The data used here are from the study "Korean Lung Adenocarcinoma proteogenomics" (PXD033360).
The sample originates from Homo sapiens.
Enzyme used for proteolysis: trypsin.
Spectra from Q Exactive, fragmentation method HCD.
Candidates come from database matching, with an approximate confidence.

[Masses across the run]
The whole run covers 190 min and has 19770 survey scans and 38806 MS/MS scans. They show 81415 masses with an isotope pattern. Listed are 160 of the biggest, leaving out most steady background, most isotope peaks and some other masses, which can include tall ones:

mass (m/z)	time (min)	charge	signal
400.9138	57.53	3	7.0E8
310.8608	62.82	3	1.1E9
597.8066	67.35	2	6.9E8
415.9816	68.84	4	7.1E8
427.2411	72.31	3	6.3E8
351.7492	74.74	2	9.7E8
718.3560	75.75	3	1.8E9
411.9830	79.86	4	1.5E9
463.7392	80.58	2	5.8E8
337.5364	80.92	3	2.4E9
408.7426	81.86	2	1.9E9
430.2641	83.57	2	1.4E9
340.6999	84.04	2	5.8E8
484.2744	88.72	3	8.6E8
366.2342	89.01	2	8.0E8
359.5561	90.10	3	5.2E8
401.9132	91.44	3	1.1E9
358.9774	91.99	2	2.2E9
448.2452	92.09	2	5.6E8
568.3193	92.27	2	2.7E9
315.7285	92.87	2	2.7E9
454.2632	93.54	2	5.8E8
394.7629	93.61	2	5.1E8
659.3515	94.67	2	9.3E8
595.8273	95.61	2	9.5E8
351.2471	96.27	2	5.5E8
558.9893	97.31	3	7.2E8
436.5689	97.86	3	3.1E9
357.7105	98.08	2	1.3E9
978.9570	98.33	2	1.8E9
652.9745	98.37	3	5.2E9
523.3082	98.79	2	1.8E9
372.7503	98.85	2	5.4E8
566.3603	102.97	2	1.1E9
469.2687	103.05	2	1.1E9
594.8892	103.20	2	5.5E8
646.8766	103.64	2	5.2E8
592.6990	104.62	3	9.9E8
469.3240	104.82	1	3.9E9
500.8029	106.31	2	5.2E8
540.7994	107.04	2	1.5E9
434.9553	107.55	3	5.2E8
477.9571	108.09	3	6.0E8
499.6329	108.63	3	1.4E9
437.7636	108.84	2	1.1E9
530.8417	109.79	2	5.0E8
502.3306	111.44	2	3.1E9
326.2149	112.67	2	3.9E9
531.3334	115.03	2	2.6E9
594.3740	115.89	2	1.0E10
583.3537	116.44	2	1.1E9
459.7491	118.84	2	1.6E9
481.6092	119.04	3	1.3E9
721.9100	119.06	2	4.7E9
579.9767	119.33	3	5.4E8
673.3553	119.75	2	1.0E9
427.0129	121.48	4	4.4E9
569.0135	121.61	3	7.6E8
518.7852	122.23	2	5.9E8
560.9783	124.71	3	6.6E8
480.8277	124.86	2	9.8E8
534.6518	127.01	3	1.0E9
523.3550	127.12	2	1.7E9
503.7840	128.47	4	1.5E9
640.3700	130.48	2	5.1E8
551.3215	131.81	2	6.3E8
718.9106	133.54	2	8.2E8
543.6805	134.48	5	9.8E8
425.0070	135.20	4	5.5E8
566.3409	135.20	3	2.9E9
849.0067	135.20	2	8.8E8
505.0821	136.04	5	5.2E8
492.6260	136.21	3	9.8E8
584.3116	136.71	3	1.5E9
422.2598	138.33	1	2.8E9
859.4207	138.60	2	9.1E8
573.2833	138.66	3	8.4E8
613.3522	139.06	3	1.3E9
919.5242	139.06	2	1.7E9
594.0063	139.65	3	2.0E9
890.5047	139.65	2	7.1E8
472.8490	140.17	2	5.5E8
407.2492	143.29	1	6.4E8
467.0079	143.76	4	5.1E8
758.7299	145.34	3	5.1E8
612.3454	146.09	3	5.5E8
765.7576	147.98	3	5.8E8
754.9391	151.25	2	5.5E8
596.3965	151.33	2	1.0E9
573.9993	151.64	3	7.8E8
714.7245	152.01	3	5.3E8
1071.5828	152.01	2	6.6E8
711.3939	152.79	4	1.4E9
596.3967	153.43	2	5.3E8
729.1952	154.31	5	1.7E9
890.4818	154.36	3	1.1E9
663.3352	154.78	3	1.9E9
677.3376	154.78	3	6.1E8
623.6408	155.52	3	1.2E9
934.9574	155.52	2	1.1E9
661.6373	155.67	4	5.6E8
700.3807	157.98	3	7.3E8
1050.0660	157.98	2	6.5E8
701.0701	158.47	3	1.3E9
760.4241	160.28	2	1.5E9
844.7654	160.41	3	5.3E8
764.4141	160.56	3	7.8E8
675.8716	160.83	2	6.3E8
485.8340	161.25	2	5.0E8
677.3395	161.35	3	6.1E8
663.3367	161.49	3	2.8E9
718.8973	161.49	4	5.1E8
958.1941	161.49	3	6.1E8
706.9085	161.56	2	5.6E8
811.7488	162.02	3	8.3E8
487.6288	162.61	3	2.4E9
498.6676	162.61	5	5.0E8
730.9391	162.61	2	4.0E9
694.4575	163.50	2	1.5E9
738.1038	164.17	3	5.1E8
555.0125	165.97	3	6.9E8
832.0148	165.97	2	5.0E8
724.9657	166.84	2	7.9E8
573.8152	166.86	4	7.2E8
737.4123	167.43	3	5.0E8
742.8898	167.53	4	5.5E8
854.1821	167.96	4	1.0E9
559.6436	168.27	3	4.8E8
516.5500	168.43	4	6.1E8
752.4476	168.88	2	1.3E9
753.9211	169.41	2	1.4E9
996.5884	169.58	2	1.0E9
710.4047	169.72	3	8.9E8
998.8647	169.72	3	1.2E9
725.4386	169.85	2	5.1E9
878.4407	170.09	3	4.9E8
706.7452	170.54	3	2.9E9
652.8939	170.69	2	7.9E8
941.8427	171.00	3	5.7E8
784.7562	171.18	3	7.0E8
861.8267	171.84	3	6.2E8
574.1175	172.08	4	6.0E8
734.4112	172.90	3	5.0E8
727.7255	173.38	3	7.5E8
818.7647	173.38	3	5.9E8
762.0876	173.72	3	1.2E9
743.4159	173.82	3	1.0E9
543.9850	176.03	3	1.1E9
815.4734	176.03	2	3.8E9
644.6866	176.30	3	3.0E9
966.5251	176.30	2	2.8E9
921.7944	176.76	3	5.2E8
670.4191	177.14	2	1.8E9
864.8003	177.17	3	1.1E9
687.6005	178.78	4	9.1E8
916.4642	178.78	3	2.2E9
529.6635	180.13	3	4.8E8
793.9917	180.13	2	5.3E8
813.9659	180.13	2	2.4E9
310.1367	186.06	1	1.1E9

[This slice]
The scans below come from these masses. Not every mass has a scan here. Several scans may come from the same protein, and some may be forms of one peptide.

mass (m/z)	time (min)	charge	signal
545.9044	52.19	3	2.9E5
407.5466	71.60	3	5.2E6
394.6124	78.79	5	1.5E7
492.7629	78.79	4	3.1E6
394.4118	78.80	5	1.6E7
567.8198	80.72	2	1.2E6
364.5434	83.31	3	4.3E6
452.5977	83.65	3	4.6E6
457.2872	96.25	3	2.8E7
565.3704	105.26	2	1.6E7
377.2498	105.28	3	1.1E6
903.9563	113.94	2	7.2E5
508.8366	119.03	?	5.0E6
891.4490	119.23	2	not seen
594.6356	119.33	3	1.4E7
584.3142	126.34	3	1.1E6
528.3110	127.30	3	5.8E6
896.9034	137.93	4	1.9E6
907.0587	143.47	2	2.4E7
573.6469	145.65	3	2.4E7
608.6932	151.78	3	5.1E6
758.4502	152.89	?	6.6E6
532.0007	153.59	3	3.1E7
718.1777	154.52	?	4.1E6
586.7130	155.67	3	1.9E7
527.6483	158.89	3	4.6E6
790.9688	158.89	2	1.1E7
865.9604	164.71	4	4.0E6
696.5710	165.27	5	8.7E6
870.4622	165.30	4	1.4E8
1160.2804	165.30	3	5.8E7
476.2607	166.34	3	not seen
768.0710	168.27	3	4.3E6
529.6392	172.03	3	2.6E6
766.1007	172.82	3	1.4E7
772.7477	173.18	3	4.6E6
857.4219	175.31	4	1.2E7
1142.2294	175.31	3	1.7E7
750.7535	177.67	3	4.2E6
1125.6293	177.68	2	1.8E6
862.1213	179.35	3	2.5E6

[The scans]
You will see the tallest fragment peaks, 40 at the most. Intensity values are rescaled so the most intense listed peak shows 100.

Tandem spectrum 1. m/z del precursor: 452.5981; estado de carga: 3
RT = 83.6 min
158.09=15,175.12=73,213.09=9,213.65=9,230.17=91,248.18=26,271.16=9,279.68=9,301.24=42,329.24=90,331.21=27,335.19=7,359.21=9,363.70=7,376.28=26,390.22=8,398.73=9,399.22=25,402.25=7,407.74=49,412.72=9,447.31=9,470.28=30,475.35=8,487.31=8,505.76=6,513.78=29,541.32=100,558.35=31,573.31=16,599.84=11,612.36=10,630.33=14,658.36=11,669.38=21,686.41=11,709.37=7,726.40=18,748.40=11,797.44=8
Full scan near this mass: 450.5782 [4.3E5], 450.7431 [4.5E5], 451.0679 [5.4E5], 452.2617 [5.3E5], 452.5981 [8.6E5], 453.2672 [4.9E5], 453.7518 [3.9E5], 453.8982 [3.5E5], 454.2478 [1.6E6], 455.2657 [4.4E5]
Annotated peaks:
175.12 y1+
487.31 y4+
558.35 y5+
279.68 y5++
686.41 y7+
407.74 y8++
513.78 y10++
329.24 b1+
541.32 b3+
669.38 b4+
726.40 b5+
797.44 b6+
158.09 y1-NH3+
470.28 y4-NH3+
271.16 y5-NH3++
612.36 y6-NH3+
335.19 y7-NH3++
399.22 y8-NH3++
709.37 b5-NH3+
301.24 a1+
213.09 internal-PD
230.17 tag ion
Putative peptide: (+229.16)-VPDQGAAGVRR isolated at M+1 (confidence 99%)
Protein: Unconventional myosin-Ie (MYO1E, Q12965)

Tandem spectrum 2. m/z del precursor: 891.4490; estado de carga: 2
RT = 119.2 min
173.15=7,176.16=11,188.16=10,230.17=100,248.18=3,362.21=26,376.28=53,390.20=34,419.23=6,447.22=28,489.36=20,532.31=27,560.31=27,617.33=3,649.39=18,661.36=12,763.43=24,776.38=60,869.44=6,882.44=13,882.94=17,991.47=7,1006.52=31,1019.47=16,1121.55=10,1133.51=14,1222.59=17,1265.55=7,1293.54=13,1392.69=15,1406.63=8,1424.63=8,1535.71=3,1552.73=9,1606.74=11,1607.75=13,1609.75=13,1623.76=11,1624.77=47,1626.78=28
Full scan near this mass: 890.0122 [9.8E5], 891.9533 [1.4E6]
Annotated peaks:
376.28 y1+
489.36 y2+
649.39 y3+
763.43 y4+
1006.52 y6+
1121.55 y7+
1222.59 y8+
1392.69 y10+
390.20 b1+
447.22 b2+
560.31 b3+
661.36 b4+
776.38 b5+
1019.47 b7+
1133.51 b8+
1293.54 b9+
1406.63 b10+
362.21 a1+
419.23 a2+
532.31 a3+
991.47 a7+
1265.55 a9+
882.44 parent-H2O++
882.94 parent-NH3++
230.17 tag ion
Putative peptide: (+229.16)-C(+57.02)GLTDNENC(+57.02)LK(+229.16) (confidence 99%)
Protein: Mucin-5B (MUC5B, Q9HC84)

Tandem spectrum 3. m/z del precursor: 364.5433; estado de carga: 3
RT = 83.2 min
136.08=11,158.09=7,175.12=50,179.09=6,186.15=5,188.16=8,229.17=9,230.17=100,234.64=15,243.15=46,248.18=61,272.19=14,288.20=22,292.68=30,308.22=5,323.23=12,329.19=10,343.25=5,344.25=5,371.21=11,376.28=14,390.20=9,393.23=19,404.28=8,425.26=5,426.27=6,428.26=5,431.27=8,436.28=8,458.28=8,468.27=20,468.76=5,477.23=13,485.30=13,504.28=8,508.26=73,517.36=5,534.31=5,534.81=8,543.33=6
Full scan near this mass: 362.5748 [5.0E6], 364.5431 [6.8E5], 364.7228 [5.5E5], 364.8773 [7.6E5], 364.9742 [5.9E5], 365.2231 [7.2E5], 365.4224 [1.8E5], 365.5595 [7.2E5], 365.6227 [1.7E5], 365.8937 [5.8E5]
Annotated peaks:
175.12 y1+
485.30 y4+
243.15 y4++
292.68 y5++
393.23 b1+
508.26 b2+
158.09 y1-NH3+
371.21 y3-NH3+
468.27 y4-NH3+
234.64 y4-NH3++
136.08 immonium Y
230.17 tag ion
Putative peptide: (+229.16)-YDVPGRR (confidence 95%)
Protein: ERBB receptor feedback inhibitor 1 (ERRFI1, Q9UJM3)

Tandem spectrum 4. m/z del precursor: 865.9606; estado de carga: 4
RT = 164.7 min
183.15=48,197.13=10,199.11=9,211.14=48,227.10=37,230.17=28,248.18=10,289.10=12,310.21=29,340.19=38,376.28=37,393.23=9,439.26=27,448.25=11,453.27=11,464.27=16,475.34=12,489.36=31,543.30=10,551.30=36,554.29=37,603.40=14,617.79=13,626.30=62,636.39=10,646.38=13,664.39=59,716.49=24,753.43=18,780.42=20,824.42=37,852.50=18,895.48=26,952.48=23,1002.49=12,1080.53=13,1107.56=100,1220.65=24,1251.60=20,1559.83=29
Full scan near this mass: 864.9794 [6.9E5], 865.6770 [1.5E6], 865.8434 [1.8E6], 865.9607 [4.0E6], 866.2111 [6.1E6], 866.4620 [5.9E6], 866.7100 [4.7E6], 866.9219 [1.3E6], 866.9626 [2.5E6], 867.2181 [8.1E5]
Annotated peaks:
376.28 y1+
489.36 y2+
895.48 y6+
448.25 y6++
1107.56 y8+
554.29 y8++
1220.65 y9+
1559.83 y12+
780.42 y12++
393.23 b1+
464.27 b2+
551.30 b3+
664.39 b4+
824.42 b5+
952.48 b6+
1080.53 b7+
1251.60 b9+
646.38 b4-H2O+
636.39 a4+
183.15 internal-PI-CO
197.13 internal-VP
199.11 internal-EP-CO
211.14 internal-PI
227.10 internal-EP
289.10 internal-C(+57.02)Q
310.21 internal-IVP
340.19 internal-PEI
439.26 internal-PIVE
453.27 internal-PEIL
230.17 tag ion
Putative peptide: (+229.16)-YASIC(+57.02)QQNGIVPIVEPEILPDGDHD(-18.01)LK(+229.16) (confidence 45%); else (+229.16)-YASIC(+57.02)QQNGIVPIVEPEILPDGD(-18.01)HDLK(+229.16) (confidence 45%)
The fragments leave the site open.
Protein: Fructose-bisphosphate aldolase A (ALDOA, P04075) (or a close relative)

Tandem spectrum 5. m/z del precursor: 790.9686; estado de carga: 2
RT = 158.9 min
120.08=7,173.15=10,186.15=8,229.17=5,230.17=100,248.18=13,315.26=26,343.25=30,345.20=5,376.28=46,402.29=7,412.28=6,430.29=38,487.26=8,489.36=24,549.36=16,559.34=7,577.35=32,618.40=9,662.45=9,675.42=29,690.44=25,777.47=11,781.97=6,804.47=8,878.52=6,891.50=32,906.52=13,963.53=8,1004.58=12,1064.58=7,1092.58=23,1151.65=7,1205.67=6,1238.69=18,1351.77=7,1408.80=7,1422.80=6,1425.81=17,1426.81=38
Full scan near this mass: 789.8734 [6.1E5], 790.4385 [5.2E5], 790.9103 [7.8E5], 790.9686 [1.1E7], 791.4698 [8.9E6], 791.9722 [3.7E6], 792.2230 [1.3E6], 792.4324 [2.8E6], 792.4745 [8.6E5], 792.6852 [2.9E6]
Annotated peaks:
376.28 y1+
489.36 y2+
618.40 y3+
675.42 y4+
804.47 y5+
891.50 y6+
1004.58 y7+
1151.65 y8+
1238.69 y9+
343.25 b1+
430.29 b2+
577.35 b3+
690.44 b4+
777.47 b5+
906.52 b6+
963.53 b7+
1092.58 b8+
1205.67 b9+
412.28 b2-H2O+
559.34 b3-H2O+
315.26 a1+
402.29 a2+
549.36 a3+
662.45 a4+
878.52 a6+
1064.58 a8+
781.97 parent-H2O++
120.08 immonium F
230.17 tag ion
Putative peptide: (+229.16)-LSFISEGEIK(+229.16) (confidence 99%)
Protein: LINE-1 retrotransposable element ORF1 protein (L1RE1, Q9UN81)

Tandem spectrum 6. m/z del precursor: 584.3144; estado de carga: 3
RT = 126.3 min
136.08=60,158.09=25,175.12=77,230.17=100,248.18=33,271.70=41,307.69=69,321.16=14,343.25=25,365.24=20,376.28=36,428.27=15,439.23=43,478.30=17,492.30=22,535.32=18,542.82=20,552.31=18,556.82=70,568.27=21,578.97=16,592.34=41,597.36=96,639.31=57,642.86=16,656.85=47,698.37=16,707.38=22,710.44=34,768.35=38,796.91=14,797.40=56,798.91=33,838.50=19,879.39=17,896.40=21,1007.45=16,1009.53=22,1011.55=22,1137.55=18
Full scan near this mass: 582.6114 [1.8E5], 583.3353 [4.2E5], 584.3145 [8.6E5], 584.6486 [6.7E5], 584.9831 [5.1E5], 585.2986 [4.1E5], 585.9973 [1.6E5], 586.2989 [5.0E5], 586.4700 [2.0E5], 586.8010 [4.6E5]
Annotated peaks:
175.12 y1+
439.23 y3+
568.27 y4+
639.31 y5+
768.35 y6+
896.40 y7+
1137.55 y9+
343.25 b1+
307.69 b3++
428.27 b5++
492.30 b6++
556.82 b7++
592.34 b8++
656.85 b9++
707.38 b10++
158.09 y1-NH3+
321.16 y2-NH3+
879.39 y7-NH3+
1007.45 y8-NH3+
597.36 b3-NH3+
710.44 b4-NH3+
838.50 b5-NH3+
698.37 b10-H2O++
136.08 immonium Y
230.17 tag ion
Putative peptide: (+229.16)-LRDLQQEAETYR (confidence 99%)
Protein: Golgin subfamily A member 4 (GOLGA4, Q13439)

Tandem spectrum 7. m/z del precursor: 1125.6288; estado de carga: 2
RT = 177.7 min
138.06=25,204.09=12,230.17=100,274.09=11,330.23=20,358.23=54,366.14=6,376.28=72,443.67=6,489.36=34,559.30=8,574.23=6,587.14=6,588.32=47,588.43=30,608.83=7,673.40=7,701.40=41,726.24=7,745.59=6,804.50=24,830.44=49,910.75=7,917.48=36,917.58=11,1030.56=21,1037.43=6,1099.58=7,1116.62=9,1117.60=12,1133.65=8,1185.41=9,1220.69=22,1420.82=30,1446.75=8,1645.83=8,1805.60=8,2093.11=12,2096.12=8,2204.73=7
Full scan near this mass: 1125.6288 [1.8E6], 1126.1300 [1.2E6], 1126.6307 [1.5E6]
Annotated peaks:
376.28 y1+
489.36 y2+
588.43 y3+
804.50 y5+
917.58 y6+
1133.65 y8+
1220.69 y9+
1420.82 y11+
358.23 b1+
588.32 b3+
701.40 b4+
830.44 b5+
917.48 b6+
1030.56 b7+
1117.60 b8+
1446.75 b11+
1099.58 b8-H2O+
330.23 a1+
673.40 a4+
1116.62 parent-H2O++
230.17 tag ion
Putative peptide: (+229.16)-QTELESLSSELSEVLK(+229.16) (confidence 99%)
Protein: Golgin subfamily A member 4 (GOLGA4, Q13439)

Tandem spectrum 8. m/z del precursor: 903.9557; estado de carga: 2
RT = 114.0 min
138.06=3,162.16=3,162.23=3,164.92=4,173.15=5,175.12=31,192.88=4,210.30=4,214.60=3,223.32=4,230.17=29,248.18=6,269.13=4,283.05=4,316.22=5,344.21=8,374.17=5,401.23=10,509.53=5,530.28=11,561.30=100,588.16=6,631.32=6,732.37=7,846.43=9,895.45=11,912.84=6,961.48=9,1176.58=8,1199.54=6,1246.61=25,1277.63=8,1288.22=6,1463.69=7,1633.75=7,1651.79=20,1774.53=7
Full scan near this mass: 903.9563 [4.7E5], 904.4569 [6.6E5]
Annotated peaks:
175.12 y1+
561.30 y5+
846.43 y8+
1176.58 y11+
1277.63 y12+
1463.69 y14+
344.21 b1+
401.23 b2+
530.28 b3+
631.32 b4+
732.37 b5+
961.48 b7+
1246.61 b10+
374.17 y3-NH3+
316.22 a1+
895.45 parent-NH3++
230.17 tag ion
Putative peptide: (+229.16)-NGETTTQGLDGLSER (confidence 99%)
Protein: Fructose-bisphosphate aldolase A (ALDOA, P04075)

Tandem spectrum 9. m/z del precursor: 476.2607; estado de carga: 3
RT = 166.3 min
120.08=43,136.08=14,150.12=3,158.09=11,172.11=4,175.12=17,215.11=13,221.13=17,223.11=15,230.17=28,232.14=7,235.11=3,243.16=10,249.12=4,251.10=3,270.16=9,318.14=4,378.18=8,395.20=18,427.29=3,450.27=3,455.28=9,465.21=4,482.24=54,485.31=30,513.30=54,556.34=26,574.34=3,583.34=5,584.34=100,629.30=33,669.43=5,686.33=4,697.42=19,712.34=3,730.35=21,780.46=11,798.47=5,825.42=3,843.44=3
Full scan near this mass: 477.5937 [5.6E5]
Annotated peaks:
175.12 y1+
232.14 y2+
395.20 y3+
482.24 y4+
629.30 y5+
730.35 y6+
843.44 y7+
513.30 b2+
584.34 b3+
697.42 b4+
798.47 b5+
158.09 y1-NH3+
215.11 y2-NH3+
378.18 y3-NH3+
465.21 y4-NH3+
712.34 y6-H2O+
825.42 y7-H2O+
780.46 b5-H2O+
485.31 a2+
556.34 a3+
669.43 a4+
221.13 internal-TF-CO
223.11 internal-SY-CO
235.11 internal-FS
249.12 internal-TF
251.10 internal-SY
120.08 immonium F
136.08 immonium Y
230.17 tag ion
Putative peptide: (+229.16)-PWALTFSYGR (confidence 99%)
Protein: Fructose-bisphosphate aldolase A (ALDOA, P04075) (or a close relative)

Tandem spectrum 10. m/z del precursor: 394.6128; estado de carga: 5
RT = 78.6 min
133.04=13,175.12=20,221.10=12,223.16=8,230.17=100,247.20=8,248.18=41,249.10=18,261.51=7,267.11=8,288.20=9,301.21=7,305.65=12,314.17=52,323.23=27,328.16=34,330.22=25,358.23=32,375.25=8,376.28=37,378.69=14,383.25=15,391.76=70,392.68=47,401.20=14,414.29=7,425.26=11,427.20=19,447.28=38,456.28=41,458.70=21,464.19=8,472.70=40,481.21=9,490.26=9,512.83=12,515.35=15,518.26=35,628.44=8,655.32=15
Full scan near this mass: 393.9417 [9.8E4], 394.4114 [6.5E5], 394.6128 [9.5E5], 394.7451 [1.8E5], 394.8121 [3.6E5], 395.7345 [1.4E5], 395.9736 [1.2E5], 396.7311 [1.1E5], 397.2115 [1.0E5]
Annotated peaks:
376.28 y1+
323.23 y3++
391.76 y4++
261.51 y4+++
456.28 y5++
512.83 y6++
358.23 b1+
518.26 b2+
655.32 b3+
328.16 b3++
392.68 b4++
472.70 b5++
515.35 y2-NH3+
628.44 y3-NH3+
383.25 y4-NH3++
447.28 y5-H2O++
464.19 b5-NH3++
490.26 a2+
249.10 internal-HE-H2O
267.11 internal-HE
133.04 immonium C(cam)
230.17 tag ion
Putative peptide: (+229.16)-QC(+57.02)HEC(+57.02)IEHIRK(+229.16) isolated at M+1 (confidence 99%)
Protein: Probable serine carboxypeptidase CPVL (CPVL, Q9H3G5)

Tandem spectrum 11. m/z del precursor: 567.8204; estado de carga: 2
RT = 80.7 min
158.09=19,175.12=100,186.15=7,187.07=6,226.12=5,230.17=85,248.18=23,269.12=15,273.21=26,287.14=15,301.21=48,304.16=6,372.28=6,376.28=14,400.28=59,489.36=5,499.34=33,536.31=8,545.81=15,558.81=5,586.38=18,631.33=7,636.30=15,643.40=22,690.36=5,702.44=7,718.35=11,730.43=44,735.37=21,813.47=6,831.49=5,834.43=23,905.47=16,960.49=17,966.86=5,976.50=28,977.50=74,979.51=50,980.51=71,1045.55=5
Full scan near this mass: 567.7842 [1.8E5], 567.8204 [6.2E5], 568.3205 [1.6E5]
Annotated peaks:
175.12 y1+
304.16 y2+
636.30 y6+
735.37 y7+
834.43 y8+
301.21 b1+
400.28 b2+
499.34 b3+
586.38 b4+
643.40 b5+
730.43 b6+
831.49 b7+
158.09 y1-NH3+
287.14 y2-NH3+
813.47 b7-H2O+
273.21 a1+
372.28 a2+
702.44 a6+
558.81 parent-H2O++
230.17 tag ion
Putative peptide: (+229.16)-AVVSGSTER (confidence 99%)
Protein: Histone-lysine N-methyltransferase 2C (KMT2C, Q8NEZ4)

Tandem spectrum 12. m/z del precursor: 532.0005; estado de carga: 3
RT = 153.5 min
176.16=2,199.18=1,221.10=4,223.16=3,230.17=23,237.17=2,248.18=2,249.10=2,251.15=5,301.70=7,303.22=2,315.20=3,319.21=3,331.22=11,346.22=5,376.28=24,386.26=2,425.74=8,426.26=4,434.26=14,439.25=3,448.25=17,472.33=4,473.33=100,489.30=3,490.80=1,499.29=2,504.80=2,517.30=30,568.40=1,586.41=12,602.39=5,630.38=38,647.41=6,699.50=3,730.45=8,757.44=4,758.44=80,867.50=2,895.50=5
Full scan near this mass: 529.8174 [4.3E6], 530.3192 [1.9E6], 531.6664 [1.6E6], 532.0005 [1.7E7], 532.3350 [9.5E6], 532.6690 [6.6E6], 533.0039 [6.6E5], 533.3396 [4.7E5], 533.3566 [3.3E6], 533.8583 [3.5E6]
Annotated peaks:
376.28 y1+
473.33 y2+
237.17 y2++
586.41 y3+
699.50 y4+
331.22 b1+
517.30 b2+
630.38 b3+
758.44 b4+
895.50 b5+
448.25 b5++
504.80 b6++
568.40 y3-H2O+
499.29 b2-H2O+
439.25 b5-H2O++
303.22 a1+
489.30 a2+
602.39 a3+
730.45 a4+
867.50 a5+
223.16 internal-HL-CO
251.15 internal-HL
230.17 tag ion
Putative peptide: (+229.16)-TWIQHLIPK(+229.16) (confidence 99%)
Protein: Proteasome activator complex subunit 2 (PSME2, Q9UL46)

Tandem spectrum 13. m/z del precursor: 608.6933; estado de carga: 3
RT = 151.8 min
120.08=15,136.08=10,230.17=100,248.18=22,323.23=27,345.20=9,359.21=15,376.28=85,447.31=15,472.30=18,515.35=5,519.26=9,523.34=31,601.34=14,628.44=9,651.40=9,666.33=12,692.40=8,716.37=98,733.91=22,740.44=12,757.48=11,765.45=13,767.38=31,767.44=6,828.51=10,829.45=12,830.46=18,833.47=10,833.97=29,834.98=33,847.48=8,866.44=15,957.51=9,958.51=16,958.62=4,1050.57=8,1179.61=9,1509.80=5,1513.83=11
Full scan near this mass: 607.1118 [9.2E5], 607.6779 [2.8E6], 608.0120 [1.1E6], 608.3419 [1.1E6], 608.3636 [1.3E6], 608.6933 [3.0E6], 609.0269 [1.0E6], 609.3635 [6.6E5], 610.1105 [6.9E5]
Annotated peaks:
376.28 y1+
323.23 y3++
958.62 y6+
740.44 y11++
345.20 b1+
519.26 b3+
666.33 b4+
767.38 b5+
866.44 b6+
1050.57 b8+
1179.61 b9+
515.35 y2-NH3+
628.44 y3-NH3+
757.48 y4-NH3+
828.51 y5-NH3+
120.08 immonium F
230.17 tag ion
Putative peptide: (+229.16)-DSSFTVLAELRK(+229.16) (confidence 99%)
Protein: Mucin-5B (MUC5B, Q9HC84)

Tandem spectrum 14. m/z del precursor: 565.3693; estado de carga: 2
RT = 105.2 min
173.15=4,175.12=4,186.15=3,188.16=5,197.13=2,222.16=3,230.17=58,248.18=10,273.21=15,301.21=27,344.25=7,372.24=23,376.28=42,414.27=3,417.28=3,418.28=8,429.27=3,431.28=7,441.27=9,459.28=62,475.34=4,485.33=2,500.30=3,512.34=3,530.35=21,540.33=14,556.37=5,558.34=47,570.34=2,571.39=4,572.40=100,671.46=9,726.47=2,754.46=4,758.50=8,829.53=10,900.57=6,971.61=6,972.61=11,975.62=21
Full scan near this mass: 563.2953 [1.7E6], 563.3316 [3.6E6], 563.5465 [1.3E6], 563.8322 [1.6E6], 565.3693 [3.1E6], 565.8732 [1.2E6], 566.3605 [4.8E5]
Annotated peaks:
376.28 y1+
475.34 y2+
572.40 y3+
671.46 y4+
758.50 y5+
829.53 y6+
301.21 b1+
372.24 b2+
459.28 b3+
558.34 b4+
754.46 b6+
441.27 b3-H2O+
540.33 b4-H2O+
273.21 a1+
344.25 a2+
431.28 a3+
530.35 a4+
726.47 a6+
556.37 parent-H2O++
197.13 internal-VP
230.17 tag ion
Putative peptide: (+229.16)-AASVPVK(+229.16) (confidence 99%)
Protein: Treacle protein (TCOF1, Q13428)

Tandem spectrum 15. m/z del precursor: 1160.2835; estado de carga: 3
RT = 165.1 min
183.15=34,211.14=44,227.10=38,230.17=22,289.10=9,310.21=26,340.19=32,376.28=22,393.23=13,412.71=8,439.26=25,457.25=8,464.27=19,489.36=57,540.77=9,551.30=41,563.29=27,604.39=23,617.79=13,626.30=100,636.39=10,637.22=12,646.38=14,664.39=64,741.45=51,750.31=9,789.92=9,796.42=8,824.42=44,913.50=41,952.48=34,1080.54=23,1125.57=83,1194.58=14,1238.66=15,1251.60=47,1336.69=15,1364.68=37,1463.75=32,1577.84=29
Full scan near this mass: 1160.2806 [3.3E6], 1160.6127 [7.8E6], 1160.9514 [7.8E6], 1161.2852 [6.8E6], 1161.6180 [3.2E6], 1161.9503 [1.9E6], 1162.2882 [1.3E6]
Annotated peaks:
376.28 y1+
489.36 y2+
604.39 y3+
741.45 y4+
913.50 y6+
457.25 y6++
1125.57 y8+
563.29 y8++
1238.66 y9+
1577.84 y12+
393.23 b1+
464.27 b2+
551.30 b3+
664.39 b4+
824.42 b5+
952.48 b6+
1080.54 b7+
1194.58 b8+
1251.60 b9+
1364.68 b10+
1463.75 b11+
646.38 b4-H2O+
636.39 a4+
796.42 a5+
1336.69 a10+
183.15 internal-PI-CO
211.14 internal-PI
227.10 internal-EP
289.10 internal-C(+57.02)Q
310.21 internal-IVP
340.19 internal-PEI
439.26 internal-PIVE
637.22 internal-PDGDHD
230.17 tag ion
Putative peptide: (+229.16)-YASIC(+57.02)QQNGIVPIVEPEILPDGDHDLK(+229.16) (confidence 99%)
Protein: Fructose-bisphosphate aldolase A (ALDOA, P04075) (or a close relative)

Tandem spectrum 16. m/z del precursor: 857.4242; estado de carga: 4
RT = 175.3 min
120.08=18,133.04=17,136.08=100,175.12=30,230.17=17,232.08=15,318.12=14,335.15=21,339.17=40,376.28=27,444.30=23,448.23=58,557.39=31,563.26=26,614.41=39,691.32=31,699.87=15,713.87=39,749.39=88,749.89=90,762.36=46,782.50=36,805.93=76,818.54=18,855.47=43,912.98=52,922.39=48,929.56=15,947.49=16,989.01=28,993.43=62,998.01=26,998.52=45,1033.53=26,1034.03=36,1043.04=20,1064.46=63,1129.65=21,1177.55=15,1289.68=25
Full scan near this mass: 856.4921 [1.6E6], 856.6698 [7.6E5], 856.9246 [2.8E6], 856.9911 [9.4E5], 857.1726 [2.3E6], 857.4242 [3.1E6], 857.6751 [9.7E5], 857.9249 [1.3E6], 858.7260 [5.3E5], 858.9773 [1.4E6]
Annotated peaks:
175.12 y1+
335.15 y2+
448.23 y3+
563.26 y4+
691.32 y5+
762.36 y6+
922.39 y7+
993.43 y8+
1064.46 y9+
1177.55 y10+
444.30 b2+
557.39 b3+
614.41 b4+
782.50 b6+
929.56 b7+
1129.65 b9+
1289.68 b10+
713.87 b11++
749.39 b12++
805.93 b13++
855.47 b14++
912.98 b15++
318.12 y2-NH3+
947.49 b16-H2O++
998.01 b17-H2O++
1033.53 b18-H2O++
232.08 internal-AC(+57.02)
120.08 immonium F
133.04 immonium C(cam)
136.08 immonium Y
230.17 tag ion
749.89 b12++ iso1
998.52 b17-H2O++ iso1
1034.03 b18-H2O++ iso1
Putative peptide: (+229.16)-TLLGPAFAEC(+57.02)HALVDSTAYLAAC(+57.02)AQDLC(+57.02)R isolated at M+3 (confidence 99%)
Protein: Mucin-5B (MUC5B, Q9HC84)

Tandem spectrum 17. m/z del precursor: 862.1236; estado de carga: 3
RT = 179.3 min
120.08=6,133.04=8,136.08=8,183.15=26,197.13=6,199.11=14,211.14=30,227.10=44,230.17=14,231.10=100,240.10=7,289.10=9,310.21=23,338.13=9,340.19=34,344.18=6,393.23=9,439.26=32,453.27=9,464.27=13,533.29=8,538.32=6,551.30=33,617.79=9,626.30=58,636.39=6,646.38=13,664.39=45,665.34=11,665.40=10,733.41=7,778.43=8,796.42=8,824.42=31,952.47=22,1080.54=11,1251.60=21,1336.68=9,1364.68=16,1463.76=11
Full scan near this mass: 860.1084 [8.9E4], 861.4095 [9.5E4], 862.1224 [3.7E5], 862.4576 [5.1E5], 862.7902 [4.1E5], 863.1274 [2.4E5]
Relative to scan 15, the neutral mass is about 894.48 Da lighter. The peaks in common include scan 15's b3+, b4+, b5+, b6+, b7+, b9+, b10+ and b11+. Moved by the same mass: scan 15's y8+ to 231.10 (y2+ here), y9+ to 344.18 (y3+ here).
Annotated peaks:
231.10 y2+
344.18 y3+
393.23 b1+
464.27 b2+
551.30 b3+
664.39 b4+
824.42 b5+
952.47 b6+
1080.54 b7+
1251.60 b9+
1364.68 b10+
1463.76 b11+
439.26 y4-H2O+
533.29 b3-H2O+
646.38 b4-H2O+
636.39 a4+
796.42 a5+
1336.68 a10+
183.15 internal-PI-CO
197.13 internal-VP
199.11 internal-EP-CO
211.14 internal-PI
227.10 internal-EP
289.10 internal-C(+57.02)Q
310.21 internal-IVP
340.19 internal-PEI
453.27 internal-PEIL
133.04 immonium C(cam)
136.08 immonium Y
230.17 tag ion
Putative peptide: (+229.16)-YASIC(+57.02)QQNGIVPIVEPEILPD (confidence 99%)
Protein: Fructose-bisphosphate aldolase A (ALDOA, P04075) (or a close relative)

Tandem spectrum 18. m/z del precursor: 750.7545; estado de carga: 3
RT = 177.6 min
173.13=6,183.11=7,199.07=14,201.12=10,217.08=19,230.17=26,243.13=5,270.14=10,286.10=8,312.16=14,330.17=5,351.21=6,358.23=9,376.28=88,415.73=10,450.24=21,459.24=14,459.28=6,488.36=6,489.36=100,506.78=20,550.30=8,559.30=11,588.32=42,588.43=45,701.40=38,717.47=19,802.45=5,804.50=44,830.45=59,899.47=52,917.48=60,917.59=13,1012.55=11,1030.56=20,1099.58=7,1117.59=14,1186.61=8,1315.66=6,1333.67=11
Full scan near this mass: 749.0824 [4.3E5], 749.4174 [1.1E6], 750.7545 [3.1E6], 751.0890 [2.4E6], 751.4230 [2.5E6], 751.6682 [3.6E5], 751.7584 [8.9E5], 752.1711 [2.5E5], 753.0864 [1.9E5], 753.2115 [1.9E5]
Same neutral mass as scan 7, at another charge and at about the same time. Shared peaks include that scan's b6+, b7+, b8+, y1+, y2+, y3+, y5+ and y6+.
Annotated peaks:
376.28 y1+
489.36 y2+
588.43 y3+
717.47 y4+
804.50 y5+
917.59 y6+
358.23 b1+
459.28 b2+
588.32 b3+
701.40 b4+
830.45 b5+
917.48 b6+
1030.56 b7+
1117.59 b8+
1333.67 b10+
899.47 b6-H2O+
1012.55 b7-H2O+
1099.58 b8-H2O+
1186.61 b9-H2O+
1315.66 b10-H2O+
802.45 a5+
173.13 internal-SL-CO
183.11 internal-SL-H2O
199.07 internal-ES-H2O
201.12 internal-SL
217.08 internal-ES
243.13 internal-EL
312.16 internal-LES-H2O
330.17 internal-LES
230.17 tag ion
Putative peptide: (+229.16)-QTELESLSSELSEVLK(+229.16) (confidence 99%)
Protein: Golgin subfamily A member 4 (GOLGA4, Q13439)

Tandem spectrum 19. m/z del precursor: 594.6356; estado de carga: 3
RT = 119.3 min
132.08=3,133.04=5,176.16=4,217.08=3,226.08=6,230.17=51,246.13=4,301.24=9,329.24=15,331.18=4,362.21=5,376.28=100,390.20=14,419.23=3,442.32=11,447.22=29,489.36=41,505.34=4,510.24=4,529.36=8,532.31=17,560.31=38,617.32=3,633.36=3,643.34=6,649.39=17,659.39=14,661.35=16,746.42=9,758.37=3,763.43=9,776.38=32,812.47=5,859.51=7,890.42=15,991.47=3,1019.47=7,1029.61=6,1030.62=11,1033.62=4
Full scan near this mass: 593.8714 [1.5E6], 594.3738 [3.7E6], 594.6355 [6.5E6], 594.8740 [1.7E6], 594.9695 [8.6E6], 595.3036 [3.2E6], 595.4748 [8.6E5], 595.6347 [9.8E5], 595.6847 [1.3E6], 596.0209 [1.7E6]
Same neutral mass as scan 2, in a different charge state and at about the same time. Recurring here: scan 2's b3+, b4+, b5+, b7+, y1+, y2+, y3+ and y4+.
Annotated peaks:
376.28 y1+
489.36 y2+
649.39 y3+
763.43 y4+
390.20 b1+
447.22 b2+
560.31 b3+
661.35 b4+
776.38 b5+
890.42 b6+
1019.47 b7+
643.34 b4-H2O+
758.37 b5-H2O+
362.21 a1+
419.23 a2+
532.31 a3+
633.36 a4+
991.47 a7+
217.08 internal-TD
133.04 immonium C(cam)
230.17 tag ion
Putative peptide: (+229.16)-C(+57.02)GLTDNENC(+57.02)LK(+229.16) (confidence 99%)
Protein: Mucin-5B (MUC5B, Q9HC84)
Probably co-isolated: (+229.16)-VLSPADK(+229.16), charge 2, m/z 594.37; its peaks: b2+ 442.32, b3+ 529.36, y4+ 659.39, b6+ 812.47, y6+ 859.51

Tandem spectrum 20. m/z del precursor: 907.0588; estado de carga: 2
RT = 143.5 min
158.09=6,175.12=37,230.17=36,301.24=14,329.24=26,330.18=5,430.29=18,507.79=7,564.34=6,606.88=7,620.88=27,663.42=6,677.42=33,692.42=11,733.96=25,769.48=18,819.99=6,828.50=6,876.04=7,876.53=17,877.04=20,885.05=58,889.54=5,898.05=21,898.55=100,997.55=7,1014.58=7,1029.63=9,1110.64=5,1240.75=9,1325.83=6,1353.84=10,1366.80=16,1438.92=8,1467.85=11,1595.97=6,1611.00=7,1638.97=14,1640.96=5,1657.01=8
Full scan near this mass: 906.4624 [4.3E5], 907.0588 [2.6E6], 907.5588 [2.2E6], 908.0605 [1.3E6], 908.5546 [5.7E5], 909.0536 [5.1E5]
Annotated peaks:
175.12 y1+
1029.63 y9+
692.42 y12++
329.24 b1+
430.29 b2+
1014.58 b7+
507.79 b7++
564.34 b8++
1240.75 b9+
620.88 b9++
1353.84 b10+
677.42 b10++
733.96 b11++
769.48 b12++
158.09 y1-NH3+
330.18 y3-NH3+
1366.80 y12-NH3+
1467.85 y13-NH3+
997.55 b7-NH3+
1110.64 b8-NH3+
301.24 a1+
1325.83 a10+
898.05 parent-H2O++
898.55 parent-NH3++
230.17 tag ion
Putative peptide: (+229.16)-VTPTRTEIIILATR (confidence 99%)
Protein: Small ribosomal subunit protein uS3 (RPS3, P23396)

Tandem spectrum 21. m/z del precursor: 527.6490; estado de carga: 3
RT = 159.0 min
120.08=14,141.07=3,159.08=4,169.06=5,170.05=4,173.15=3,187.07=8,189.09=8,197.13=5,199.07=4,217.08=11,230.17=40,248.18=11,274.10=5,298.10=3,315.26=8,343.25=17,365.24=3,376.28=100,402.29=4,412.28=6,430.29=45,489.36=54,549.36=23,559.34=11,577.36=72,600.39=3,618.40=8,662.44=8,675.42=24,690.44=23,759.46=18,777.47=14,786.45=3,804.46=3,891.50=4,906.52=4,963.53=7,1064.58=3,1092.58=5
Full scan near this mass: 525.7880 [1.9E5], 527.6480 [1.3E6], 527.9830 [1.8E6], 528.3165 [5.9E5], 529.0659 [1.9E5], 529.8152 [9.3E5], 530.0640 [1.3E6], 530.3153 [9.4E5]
Same neutral mass as scan 5, at another charge and at about the same time. Shared peaks include that scan's b7+, b8+, y1+, y2+, y3+, y4+, y5+ and y6+.
Annotated peaks:
376.28 y1+
489.36 y2+
618.40 y3+
675.42 y4+
804.46 y5+
891.50 y6+
343.25 b1+
430.29 b2+
577.36 b3+
690.44 b4+
777.47 b5+
906.52 b6+
963.53 b7+
1092.58 b8+
600.39 y3-H2O+
786.45 y5-H2O+
412.28 b2-H2O+
559.34 b3-H2O+
759.46 b5-H2O+
315.26 a1+
402.29 a2+
549.36 a3+
662.44 a4+
1064.58 a8+
159.08 internal-EG-CO
169.06 internal-EG-H2O
187.07 internal-EG
189.09 internal-SE-CO
199.07 internal-SE-H2O
217.08 internal-SE
274.10 internal-SEG
120.08 immonium F
230.17 tag ion
Putative peptide: (+229.16)-LSFISEGEIK(+229.16) (confidence 99%)
Protein: LINE-1 retrotransposable element ORF1 protein (L1RE1, Q9UN81)

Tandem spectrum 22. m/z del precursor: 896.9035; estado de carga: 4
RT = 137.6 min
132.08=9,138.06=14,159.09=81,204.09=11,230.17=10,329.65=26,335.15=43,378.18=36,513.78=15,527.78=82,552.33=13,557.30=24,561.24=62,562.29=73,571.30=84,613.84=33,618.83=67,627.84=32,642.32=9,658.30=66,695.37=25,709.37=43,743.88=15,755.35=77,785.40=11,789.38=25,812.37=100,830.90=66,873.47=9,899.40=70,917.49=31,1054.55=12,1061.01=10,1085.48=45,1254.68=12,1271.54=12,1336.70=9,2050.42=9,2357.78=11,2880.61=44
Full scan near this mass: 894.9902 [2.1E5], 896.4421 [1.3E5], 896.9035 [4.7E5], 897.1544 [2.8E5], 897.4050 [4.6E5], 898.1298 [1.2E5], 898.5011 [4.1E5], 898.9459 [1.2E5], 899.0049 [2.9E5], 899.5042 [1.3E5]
Annotated peaks:
335.15 y2+
561.24 y4+
658.30 y5+
329.65 y5++
755.35 y6+
378.18 y6++
812.37 y7+
899.40 y8+
1085.48 y9+
1271.54 y11+
917.49 b7-CH4SO+
1054.55 b8-CH4SO+
159.09 immonium W
230.17 tag ion
Putative peptide: (+229.16)-GFTM(+15.99)IGEHSIYC(+57.02)TVNNDEGEWSGPPPEC(+57.02)R (confidence 90%)
Protein: Complement decay-accelerating factor (CD55, P08174)

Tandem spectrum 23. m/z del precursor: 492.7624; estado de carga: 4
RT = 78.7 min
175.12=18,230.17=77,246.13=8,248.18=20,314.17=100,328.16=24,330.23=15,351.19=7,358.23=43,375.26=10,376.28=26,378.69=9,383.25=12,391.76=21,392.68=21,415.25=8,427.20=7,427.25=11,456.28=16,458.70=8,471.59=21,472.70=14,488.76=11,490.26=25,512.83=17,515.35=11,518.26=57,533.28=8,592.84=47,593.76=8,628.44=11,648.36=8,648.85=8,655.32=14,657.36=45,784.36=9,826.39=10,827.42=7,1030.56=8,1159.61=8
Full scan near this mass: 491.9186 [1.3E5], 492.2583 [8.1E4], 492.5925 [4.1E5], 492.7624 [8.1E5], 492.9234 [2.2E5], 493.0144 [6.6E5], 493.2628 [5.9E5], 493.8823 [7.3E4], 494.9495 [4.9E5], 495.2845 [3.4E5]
Annotated peaks:
376.28 y1+
391.76 y4++
456.28 y5++
512.83 y6++
592.84 y7++
657.36 y8++
358.23 b1+
518.26 b2+
655.32 b3+
328.16 b3++
784.36 b4+
392.68 b4++
472.70 b5++
593.76 b7++
515.35 y2-NH3+
628.44 y3-NH3+
383.25 y4-NH3++
648.36 y8-H2O++
648.85 y8-NH3++
330.23 a1+
490.26 a2+
230.17 tag ion
Putative peptide: (+229.16)-QC(+57.02)HEC(+57.02)IEHIRK(+229.16) (confidence 99%)
Protein: Probable serine carboxypeptidase CPVL (CPVL, Q9H3G5)

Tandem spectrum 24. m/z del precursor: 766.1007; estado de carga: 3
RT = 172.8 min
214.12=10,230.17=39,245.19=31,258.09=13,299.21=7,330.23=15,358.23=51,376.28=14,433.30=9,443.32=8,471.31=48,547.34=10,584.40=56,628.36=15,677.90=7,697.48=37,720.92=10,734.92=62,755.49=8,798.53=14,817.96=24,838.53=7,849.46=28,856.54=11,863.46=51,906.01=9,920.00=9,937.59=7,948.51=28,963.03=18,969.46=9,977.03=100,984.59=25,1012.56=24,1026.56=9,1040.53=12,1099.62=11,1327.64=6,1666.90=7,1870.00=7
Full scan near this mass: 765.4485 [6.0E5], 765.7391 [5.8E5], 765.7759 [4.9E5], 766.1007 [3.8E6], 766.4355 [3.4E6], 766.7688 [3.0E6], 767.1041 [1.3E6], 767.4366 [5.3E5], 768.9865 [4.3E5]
Annotated peaks:
245.19 y2+
358.23 b1+
471.31 b2+
584.40 b3+
697.48 b4+
798.53 b5+
984.59 b7+
1099.62 b8+
628.36 b9++
677.90 b10++
734.92 b11++
863.46 b13++
920.00 b14++
948.51 b15++
977.03 b16++
1026.56 b17++
330.23 a1+
443.32 a2+
214.12 internal-VN
258.09 internal-PC(+57.02)
230.17 tag ion
Putative peptide: (+229.16)-QLLLTADDRVNPC(+57.02)IGGVIL (confidence 99%)
Protein: Fructose-bisphosphate aldolase A (ALDOA, P04075)

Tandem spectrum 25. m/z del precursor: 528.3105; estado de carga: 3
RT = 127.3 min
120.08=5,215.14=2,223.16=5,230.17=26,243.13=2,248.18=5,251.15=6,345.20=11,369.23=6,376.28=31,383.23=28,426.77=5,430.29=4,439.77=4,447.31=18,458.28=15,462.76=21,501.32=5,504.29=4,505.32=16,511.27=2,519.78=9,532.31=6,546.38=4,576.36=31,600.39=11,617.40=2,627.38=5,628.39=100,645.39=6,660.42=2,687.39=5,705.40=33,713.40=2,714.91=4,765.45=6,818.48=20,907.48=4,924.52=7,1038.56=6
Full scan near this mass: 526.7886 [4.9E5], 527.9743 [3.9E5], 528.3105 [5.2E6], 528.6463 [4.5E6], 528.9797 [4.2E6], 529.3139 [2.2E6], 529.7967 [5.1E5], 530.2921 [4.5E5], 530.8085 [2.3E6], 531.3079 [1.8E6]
Annotated peaks:
376.28 y1+
505.32 y2+
576.36 y3+
705.40 y4+
818.48 y5+
345.20 b1+
458.28 b2+
628.39 b4+
765.45 b5+
383.23 b5++
439.77 b6++
504.29 b7++
687.39 y4-H2O+
430.29 a2+
501.32 a3+
600.39 a4+
215.14 internal-LE-CO
223.16 internal-HL-CO
243.13 internal-LE
251.15 internal-HL
230.17 tag ion
Putative peptide: (+229.16)-DLAVHLEAEK(+229.16) (confidence 99%)
Protein: Golgin subfamily A member 4 (GOLGA4, Q13439)

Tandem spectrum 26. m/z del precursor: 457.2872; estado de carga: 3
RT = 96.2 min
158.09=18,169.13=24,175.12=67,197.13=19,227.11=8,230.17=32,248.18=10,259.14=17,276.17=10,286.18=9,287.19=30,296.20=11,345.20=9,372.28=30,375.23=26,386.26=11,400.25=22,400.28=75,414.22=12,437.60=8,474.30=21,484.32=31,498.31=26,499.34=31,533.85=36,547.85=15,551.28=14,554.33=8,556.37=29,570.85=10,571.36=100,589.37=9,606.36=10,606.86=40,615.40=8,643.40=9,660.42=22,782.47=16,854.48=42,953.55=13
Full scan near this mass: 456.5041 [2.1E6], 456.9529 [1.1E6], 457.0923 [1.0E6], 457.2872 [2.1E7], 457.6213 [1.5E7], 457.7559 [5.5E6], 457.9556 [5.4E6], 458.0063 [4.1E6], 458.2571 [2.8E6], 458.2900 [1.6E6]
Annotated peaks:
175.12 y1+
276.17 y2+
375.23 y3+
474.30 y4+
571.36 y5+
286.18 y5++
287.19 b1+
400.28 b2+
499.34 b3+
556.37 b4+
643.40 b5+
400.25 b6++
498.31 b8++
547.85 b9++
158.09 y1-NH3+
259.14 y2-NH3+
554.33 y5-NH3+
854.48 y8-NH3+
953.55 y9-NH3+
782.47 b6-NH3+
589.37 b10-H2O++
372.28 a2+
615.40 a5+
169.13 internal-PV-CO
197.13 internal-PV
296.20 internal-PVV
230.17 tag ion
Putative peptide: (+229.16)-GLVGSRPVVTR (confidence 99%)
Protein: Mucin-5B (MUC5B, Q9HC84)

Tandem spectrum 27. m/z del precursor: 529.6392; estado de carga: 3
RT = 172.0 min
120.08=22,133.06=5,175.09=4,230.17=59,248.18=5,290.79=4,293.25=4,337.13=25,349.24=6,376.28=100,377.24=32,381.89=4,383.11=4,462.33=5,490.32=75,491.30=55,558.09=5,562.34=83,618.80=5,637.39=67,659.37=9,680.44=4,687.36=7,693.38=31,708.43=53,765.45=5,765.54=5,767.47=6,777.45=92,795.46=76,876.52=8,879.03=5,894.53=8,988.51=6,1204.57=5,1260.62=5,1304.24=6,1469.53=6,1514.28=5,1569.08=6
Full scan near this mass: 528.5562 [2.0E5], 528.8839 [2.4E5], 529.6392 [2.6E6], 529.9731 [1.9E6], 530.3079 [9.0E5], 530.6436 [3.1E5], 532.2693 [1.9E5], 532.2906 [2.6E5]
Annotated peaks:
376.28 y1+
491.30 y2+
562.34 y3+
693.38 y4+
377.24 b1+
490.32 b2+
637.39 b3+
708.43 b4+
795.46 b5+
894.53 b6+
777.45 b5-H2O+
876.52 b6-H2O+
349.24 a1+
462.33 a2+
680.44 a4+
767.47 a5+
120.08 immonium F
230.17 tag ion
Putative peptide: (+229.16)-FLFASVMADK(+229.16) (confidence 99%)
Protein: Sortilin (SORT1, Q99523)

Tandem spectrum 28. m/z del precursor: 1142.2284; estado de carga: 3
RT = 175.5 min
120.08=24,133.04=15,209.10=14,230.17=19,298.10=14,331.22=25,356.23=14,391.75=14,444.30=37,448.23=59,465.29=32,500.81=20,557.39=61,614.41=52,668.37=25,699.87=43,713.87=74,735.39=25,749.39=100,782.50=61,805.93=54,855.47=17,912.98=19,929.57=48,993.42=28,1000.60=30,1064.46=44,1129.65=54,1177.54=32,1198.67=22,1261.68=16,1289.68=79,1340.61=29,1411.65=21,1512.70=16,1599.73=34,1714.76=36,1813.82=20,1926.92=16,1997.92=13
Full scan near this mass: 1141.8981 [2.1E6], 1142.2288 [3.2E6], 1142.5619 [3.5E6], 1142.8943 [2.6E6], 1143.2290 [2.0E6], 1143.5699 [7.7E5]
Annotated peaks:
448.23 y3+
993.42 y8+
1064.46 y9+
1177.54 y10+
1340.61 y11+
1411.65 y12+
1512.70 y13+
1599.73 y14+
1714.76 y15+
1813.82 y16+
1926.92 y17+
331.22 b1+
444.30 b2+
557.39 b3+
614.41 b4+
782.50 b6+
929.57 b7+
1000.60 b8+
1129.65 b9+
1289.68 b10+
713.87 b11++
749.39 b12++
805.93 b13++
855.47 b14++
912.98 b15++
1261.68 a10+
209.10 internal-HA
298.10 internal-C(+57.02)H
120.08 immonium F
133.04 immonium C(cam)
230.17 tag ion
Putative peptide: (+229.16)-TLLGPAFAEC(+57.02)HALVDSTAYLAAC(+57.02)AQDLC(+57.02)R isolated at M+1 (confidence 99%)
Protein: Mucin-5B (MUC5B, Q9HC84)

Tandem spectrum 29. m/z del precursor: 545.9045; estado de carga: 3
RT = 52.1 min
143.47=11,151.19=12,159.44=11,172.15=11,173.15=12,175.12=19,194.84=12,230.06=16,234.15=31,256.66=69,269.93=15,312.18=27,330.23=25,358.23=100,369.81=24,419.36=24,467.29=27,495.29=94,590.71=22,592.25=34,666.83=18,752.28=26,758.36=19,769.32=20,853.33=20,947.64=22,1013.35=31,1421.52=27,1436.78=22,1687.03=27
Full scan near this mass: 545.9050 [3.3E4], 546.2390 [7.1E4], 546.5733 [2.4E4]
Annotated peaks:
175.12 y1+
592.25 y4+
752.28 y5+
853.33 y6+
1013.35 y7+
358.23 b1+
495.29 b2+
312.18 b3++
330.23 a1+
467.29 a2+
Putative peptide: (+229.16)-QHQC(+57.02)TC(+57.02)C(+57.02)QER (confidence 99%)
Protein: Mucin-5B (MUC5B, Q9HC84)

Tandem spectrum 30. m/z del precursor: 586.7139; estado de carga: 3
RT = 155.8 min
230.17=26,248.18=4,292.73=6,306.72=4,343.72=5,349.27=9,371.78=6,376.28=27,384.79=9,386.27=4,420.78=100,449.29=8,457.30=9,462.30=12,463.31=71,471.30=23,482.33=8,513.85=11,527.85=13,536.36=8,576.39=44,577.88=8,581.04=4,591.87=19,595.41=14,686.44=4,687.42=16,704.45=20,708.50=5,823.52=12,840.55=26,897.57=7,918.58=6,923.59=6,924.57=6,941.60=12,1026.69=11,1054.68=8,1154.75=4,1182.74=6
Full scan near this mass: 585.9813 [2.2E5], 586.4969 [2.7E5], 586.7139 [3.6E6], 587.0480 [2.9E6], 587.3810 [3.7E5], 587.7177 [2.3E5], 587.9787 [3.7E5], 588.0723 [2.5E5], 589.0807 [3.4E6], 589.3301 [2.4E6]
Annotated peaks:
376.28 y1+
463.31 y2+
576.39 y3+
704.45 y4+
918.58 y6+
386.27 b1+
306.72 b3++
840.55 b5+
420.78 b5++
941.60 b6+
471.30 b6++
1054.68 b7+
527.85 b7++
1182.74 b8+
591.87 b8++
686.44 y4-H2O+
687.42 y4-NH3+
343.72 y4-H2O++
482.33 b2-NH3+
595.41 b3-NH3+
708.50 b4-NH3+
823.52 b5-NH3+
923.59 b6-H2O+
924.57 b6-NH3+
462.30 b6-H2O++
1026.69 a7+
1154.75 a8+
581.04 parent-NH3+++
230.17 tag ion
Putative peptide: (+229.16)-RLLLDTLQLSK(+229.16) (confidence 99%)
Protein: Phosphatidylinositol 3,4,5-trisphosphate 5-phosphatase 2 (INPPL1, O15357)

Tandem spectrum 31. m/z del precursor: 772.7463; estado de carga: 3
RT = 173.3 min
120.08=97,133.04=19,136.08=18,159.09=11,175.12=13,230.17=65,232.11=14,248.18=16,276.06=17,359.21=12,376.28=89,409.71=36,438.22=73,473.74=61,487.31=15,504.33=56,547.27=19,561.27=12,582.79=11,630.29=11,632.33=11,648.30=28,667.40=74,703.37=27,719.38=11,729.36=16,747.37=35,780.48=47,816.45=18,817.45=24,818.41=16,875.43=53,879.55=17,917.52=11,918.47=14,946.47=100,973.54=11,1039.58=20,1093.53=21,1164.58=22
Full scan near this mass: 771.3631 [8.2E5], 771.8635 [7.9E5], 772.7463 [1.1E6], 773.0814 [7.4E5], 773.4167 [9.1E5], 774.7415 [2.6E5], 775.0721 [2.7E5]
Annotated peaks:
376.28 y1+
504.33 y2+
667.40 y3+
780.48 y4+
879.55 y5+
1039.58 y6+
561.27 b3+
648.30 b4+
747.37 b5+
818.41 b6+
875.43 b7+
946.47 b8+
1093.53 b9+
1164.58 b10+
487.31 y2-NH3+
630.29 b4-H2O+
729.36 b5-H2O+
719.38 a5+
120.08 immonium F
133.04 immonium C(cam)
136.08 immonium Y
230.17 tag ion
Putative peptide: (+229.16)-DSESVAGAFALC(+57.02)VLYQK(+229.16) (confidence 99%)
Protein: Phosphatidylinositol 3,4,5-trisphosphate 5-phosphatase 2 (INPPL1, O15357)

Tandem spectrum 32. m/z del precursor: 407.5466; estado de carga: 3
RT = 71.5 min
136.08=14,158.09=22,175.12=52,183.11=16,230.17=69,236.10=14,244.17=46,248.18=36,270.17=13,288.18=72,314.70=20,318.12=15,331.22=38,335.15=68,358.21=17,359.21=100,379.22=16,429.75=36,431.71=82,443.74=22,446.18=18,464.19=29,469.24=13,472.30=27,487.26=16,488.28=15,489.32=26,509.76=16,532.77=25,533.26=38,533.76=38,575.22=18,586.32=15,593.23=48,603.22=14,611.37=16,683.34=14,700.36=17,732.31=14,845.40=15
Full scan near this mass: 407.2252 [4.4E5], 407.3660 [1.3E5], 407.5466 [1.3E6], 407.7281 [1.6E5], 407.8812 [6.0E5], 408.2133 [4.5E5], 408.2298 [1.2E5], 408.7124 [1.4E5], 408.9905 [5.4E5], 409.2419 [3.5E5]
Annotated peaks:
175.12 y1+
335.15 y2+
464.19 y3+
593.23 y4+
431.71 y6++
359.21 b1+
472.30 b2+
314.70 b3++
379.22 b4++
443.74 b5++
158.09 y1-NH3+
318.12 y2-NH3+
446.18 y3-H2O+
575.22 y4-H2O+
732.31 y5-NH3+
845.40 y6-NH3+
611.37 b3-NH3+
331.22 a1+
230.17 tag ion
Putative peptide: (+229.16)-ELREEC(+57.02)R (confidence 99%)
Protein: LINE-1 retrotransposable element ORF1 protein (L1RE1, Q9UN81)

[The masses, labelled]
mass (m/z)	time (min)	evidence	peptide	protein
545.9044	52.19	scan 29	(+229.16)-QHQC(+57.02)TC(+57.02)C(+57.02)QER	MUC5B
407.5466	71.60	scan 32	(+229.16)-ELREEC(+57.02)R	L1RE1
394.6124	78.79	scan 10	(+229.16)-QC(+57.02)HEC(+57.02)IEHIRK(+229.16) isolated at M+1	CPVL
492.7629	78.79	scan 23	(+229.16)-QC(+57.02)HEC(+57.02)IEHIRK(+229.16)	CPVL
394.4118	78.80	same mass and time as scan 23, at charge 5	(+229.16)-QC(+57.02)HEC(+57.02)IEHIRK(+229.16)	CPVL
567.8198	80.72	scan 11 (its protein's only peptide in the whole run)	(+229.16)-AVVSGSTER	KMT2C (rests on one peptide)
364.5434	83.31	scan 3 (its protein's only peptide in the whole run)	(+229.16)-YDVPGRR	ERRFI1 (rests on one peptide)
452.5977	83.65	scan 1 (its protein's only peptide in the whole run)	(+229.16)-VPDQGAAGVRR isolated at M+1	MYO1E (rests on one peptide)
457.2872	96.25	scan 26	(+229.16)-GLVGSRPVVTR	MUC5B
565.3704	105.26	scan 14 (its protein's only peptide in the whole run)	(+229.16)-AASVPVK(+229.16)	TCOF1 (rests on one peptide)
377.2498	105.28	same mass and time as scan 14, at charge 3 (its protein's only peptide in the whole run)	(+229.16)-AASVPVK(+229.16)	TCOF1 (rests on one peptide)
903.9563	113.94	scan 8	(+229.16)-NGETTTQGLDGLSER	ALDOA
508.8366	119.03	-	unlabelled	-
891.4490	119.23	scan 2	(+229.16)-C(+57.02)GLTDNENC(+57.02)LK(+229.16)	MUC5B
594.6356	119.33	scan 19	(+229.16)-C(+57.02)GLTDNENC(+57.02)LK(+229.16)	MUC5B
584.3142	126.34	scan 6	(+229.16)-LRDLQQEAETYR	GOLGA4
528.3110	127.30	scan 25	(+229.16)-DLAVHLEAEK(+229.16)	GOLGA4
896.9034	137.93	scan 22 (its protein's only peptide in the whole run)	(+229.16)-GFTM(+15.99)IGEHSIYC(+57.02)TVNNDEGEWSGPPPEC(+57.02)R	CD55 (rests on one peptide)
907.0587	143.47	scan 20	(+229.16)-VTPTRTEIIILATR	RPS3
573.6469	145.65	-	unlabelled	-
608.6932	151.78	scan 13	(+229.16)-DSSFTVLAELRK(+229.16)	MUC5B
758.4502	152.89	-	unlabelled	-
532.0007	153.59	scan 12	(+229.16)-TWIQHLIPK(+229.16)	PSME2
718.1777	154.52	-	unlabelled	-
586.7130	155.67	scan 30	(+229.16)-RLLLDTLQLSK(+229.16)	INPPL1
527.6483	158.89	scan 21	(+229.16)-LSFISEGEIK(+229.16)	L1RE1
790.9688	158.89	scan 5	(+229.16)-LSFISEGEIK(+229.16)	L1RE1
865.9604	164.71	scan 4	(+229.16)-YASIC(+57.02)QQNGIVPIVEPEILPDGDHD(-18.01)LK(+229.16) (site uncertain)	ALDOA (or a close relative)
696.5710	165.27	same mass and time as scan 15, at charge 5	(+229.16)-YASIC(+57.02)QQNGIVPIVEPEILPDGDHDLK(+229.16)	ALDOA (or a close relative)
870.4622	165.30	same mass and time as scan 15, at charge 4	(+229.16)-YASIC(+57.02)QQNGIVPIVEPEILPDGDHDLK(+229.16)	ALDOA (or a close relative)
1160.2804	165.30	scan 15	(+229.16)-YASIC(+57.02)QQNGIVPIVEPEILPDGDHDLK(+229.16)	ALDOA (or a close relative)
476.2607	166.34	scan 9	(+229.16)-PWALTFSYGR	ALDOA (or a close relative)
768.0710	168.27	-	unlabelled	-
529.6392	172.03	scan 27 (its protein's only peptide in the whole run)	(+229.16)-FLFASVMADK(+229.16)	SORT1 (rests on one peptide)
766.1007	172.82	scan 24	(+229.16)-QLLLTADDRVNPC(+57.02)IGGVIL	ALDOA
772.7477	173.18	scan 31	(+229.16)-DSESVAGAFALC(+57.02)VLYQK(+229.16)	INPPL1
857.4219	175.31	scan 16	(+229.16)-TLLGPAFAEC(+57.02)HALVDSTAYLAAC(+57.02)AQDLC(+57.02)R isolated at M+3	MUC5B
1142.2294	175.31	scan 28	(+229.16)-TLLGPAFAEC(+57.02)HALVDSTAYLAAC(+57.02)AQDLC(+57.02)R isolated at M+1	MUC5B
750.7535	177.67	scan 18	(+229.16)-QTELESLSSELSEVLK(+229.16)	GOLGA4
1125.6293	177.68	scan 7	(+229.16)-QTELESLSSELSEVLK(+229.16)	GOLGA4
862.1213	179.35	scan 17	(+229.16)-YASIC(+57.02)QQNGIVPIVEPEILPD	ALDOA (or a close relative)

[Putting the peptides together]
- Scans 2, 13, 16, 19, 26, 28 and 29: 5 peptides of Mucin-5B (MUC5B, Q9HC84). These scans cover residues 121-131, 265-293, 457-479 and 5699-5708 of its 5762 residues.
- Scans 4, 8, 9, 15, 17 and 24: 5 peptides of Fructose-bisphosphate aldolase A (ALDOA, P04075). These scans cover residues 61-79, 120-134, 174-200 and 295-304 of its 364 residues. 3 of the peptides could also come from a close relative.
- Scans 5, 21 and 32: 2 peptides of LINE-1 retrotransposable element ORF1 protein (L1RE1, Q9UN81). These scans cover residues 99-105 and 286-295 of its 338 residues.
- Scans 6, 7, 18 and 25: 3 peptides of Golgin subfamily A member 4 (GOLGA4, Q13439). These scans cover residues 555-566, 589-598 and 683-698 of its 2230 residues.
- Scans 30 and 31: 2 peptides of Phosphatidylinositol 3,4,5-trisphosphate 5-phosphatase 2 (INPPL1, O15357). These scans cover residues 48-64 and 1248-1258 of its 1258 residues.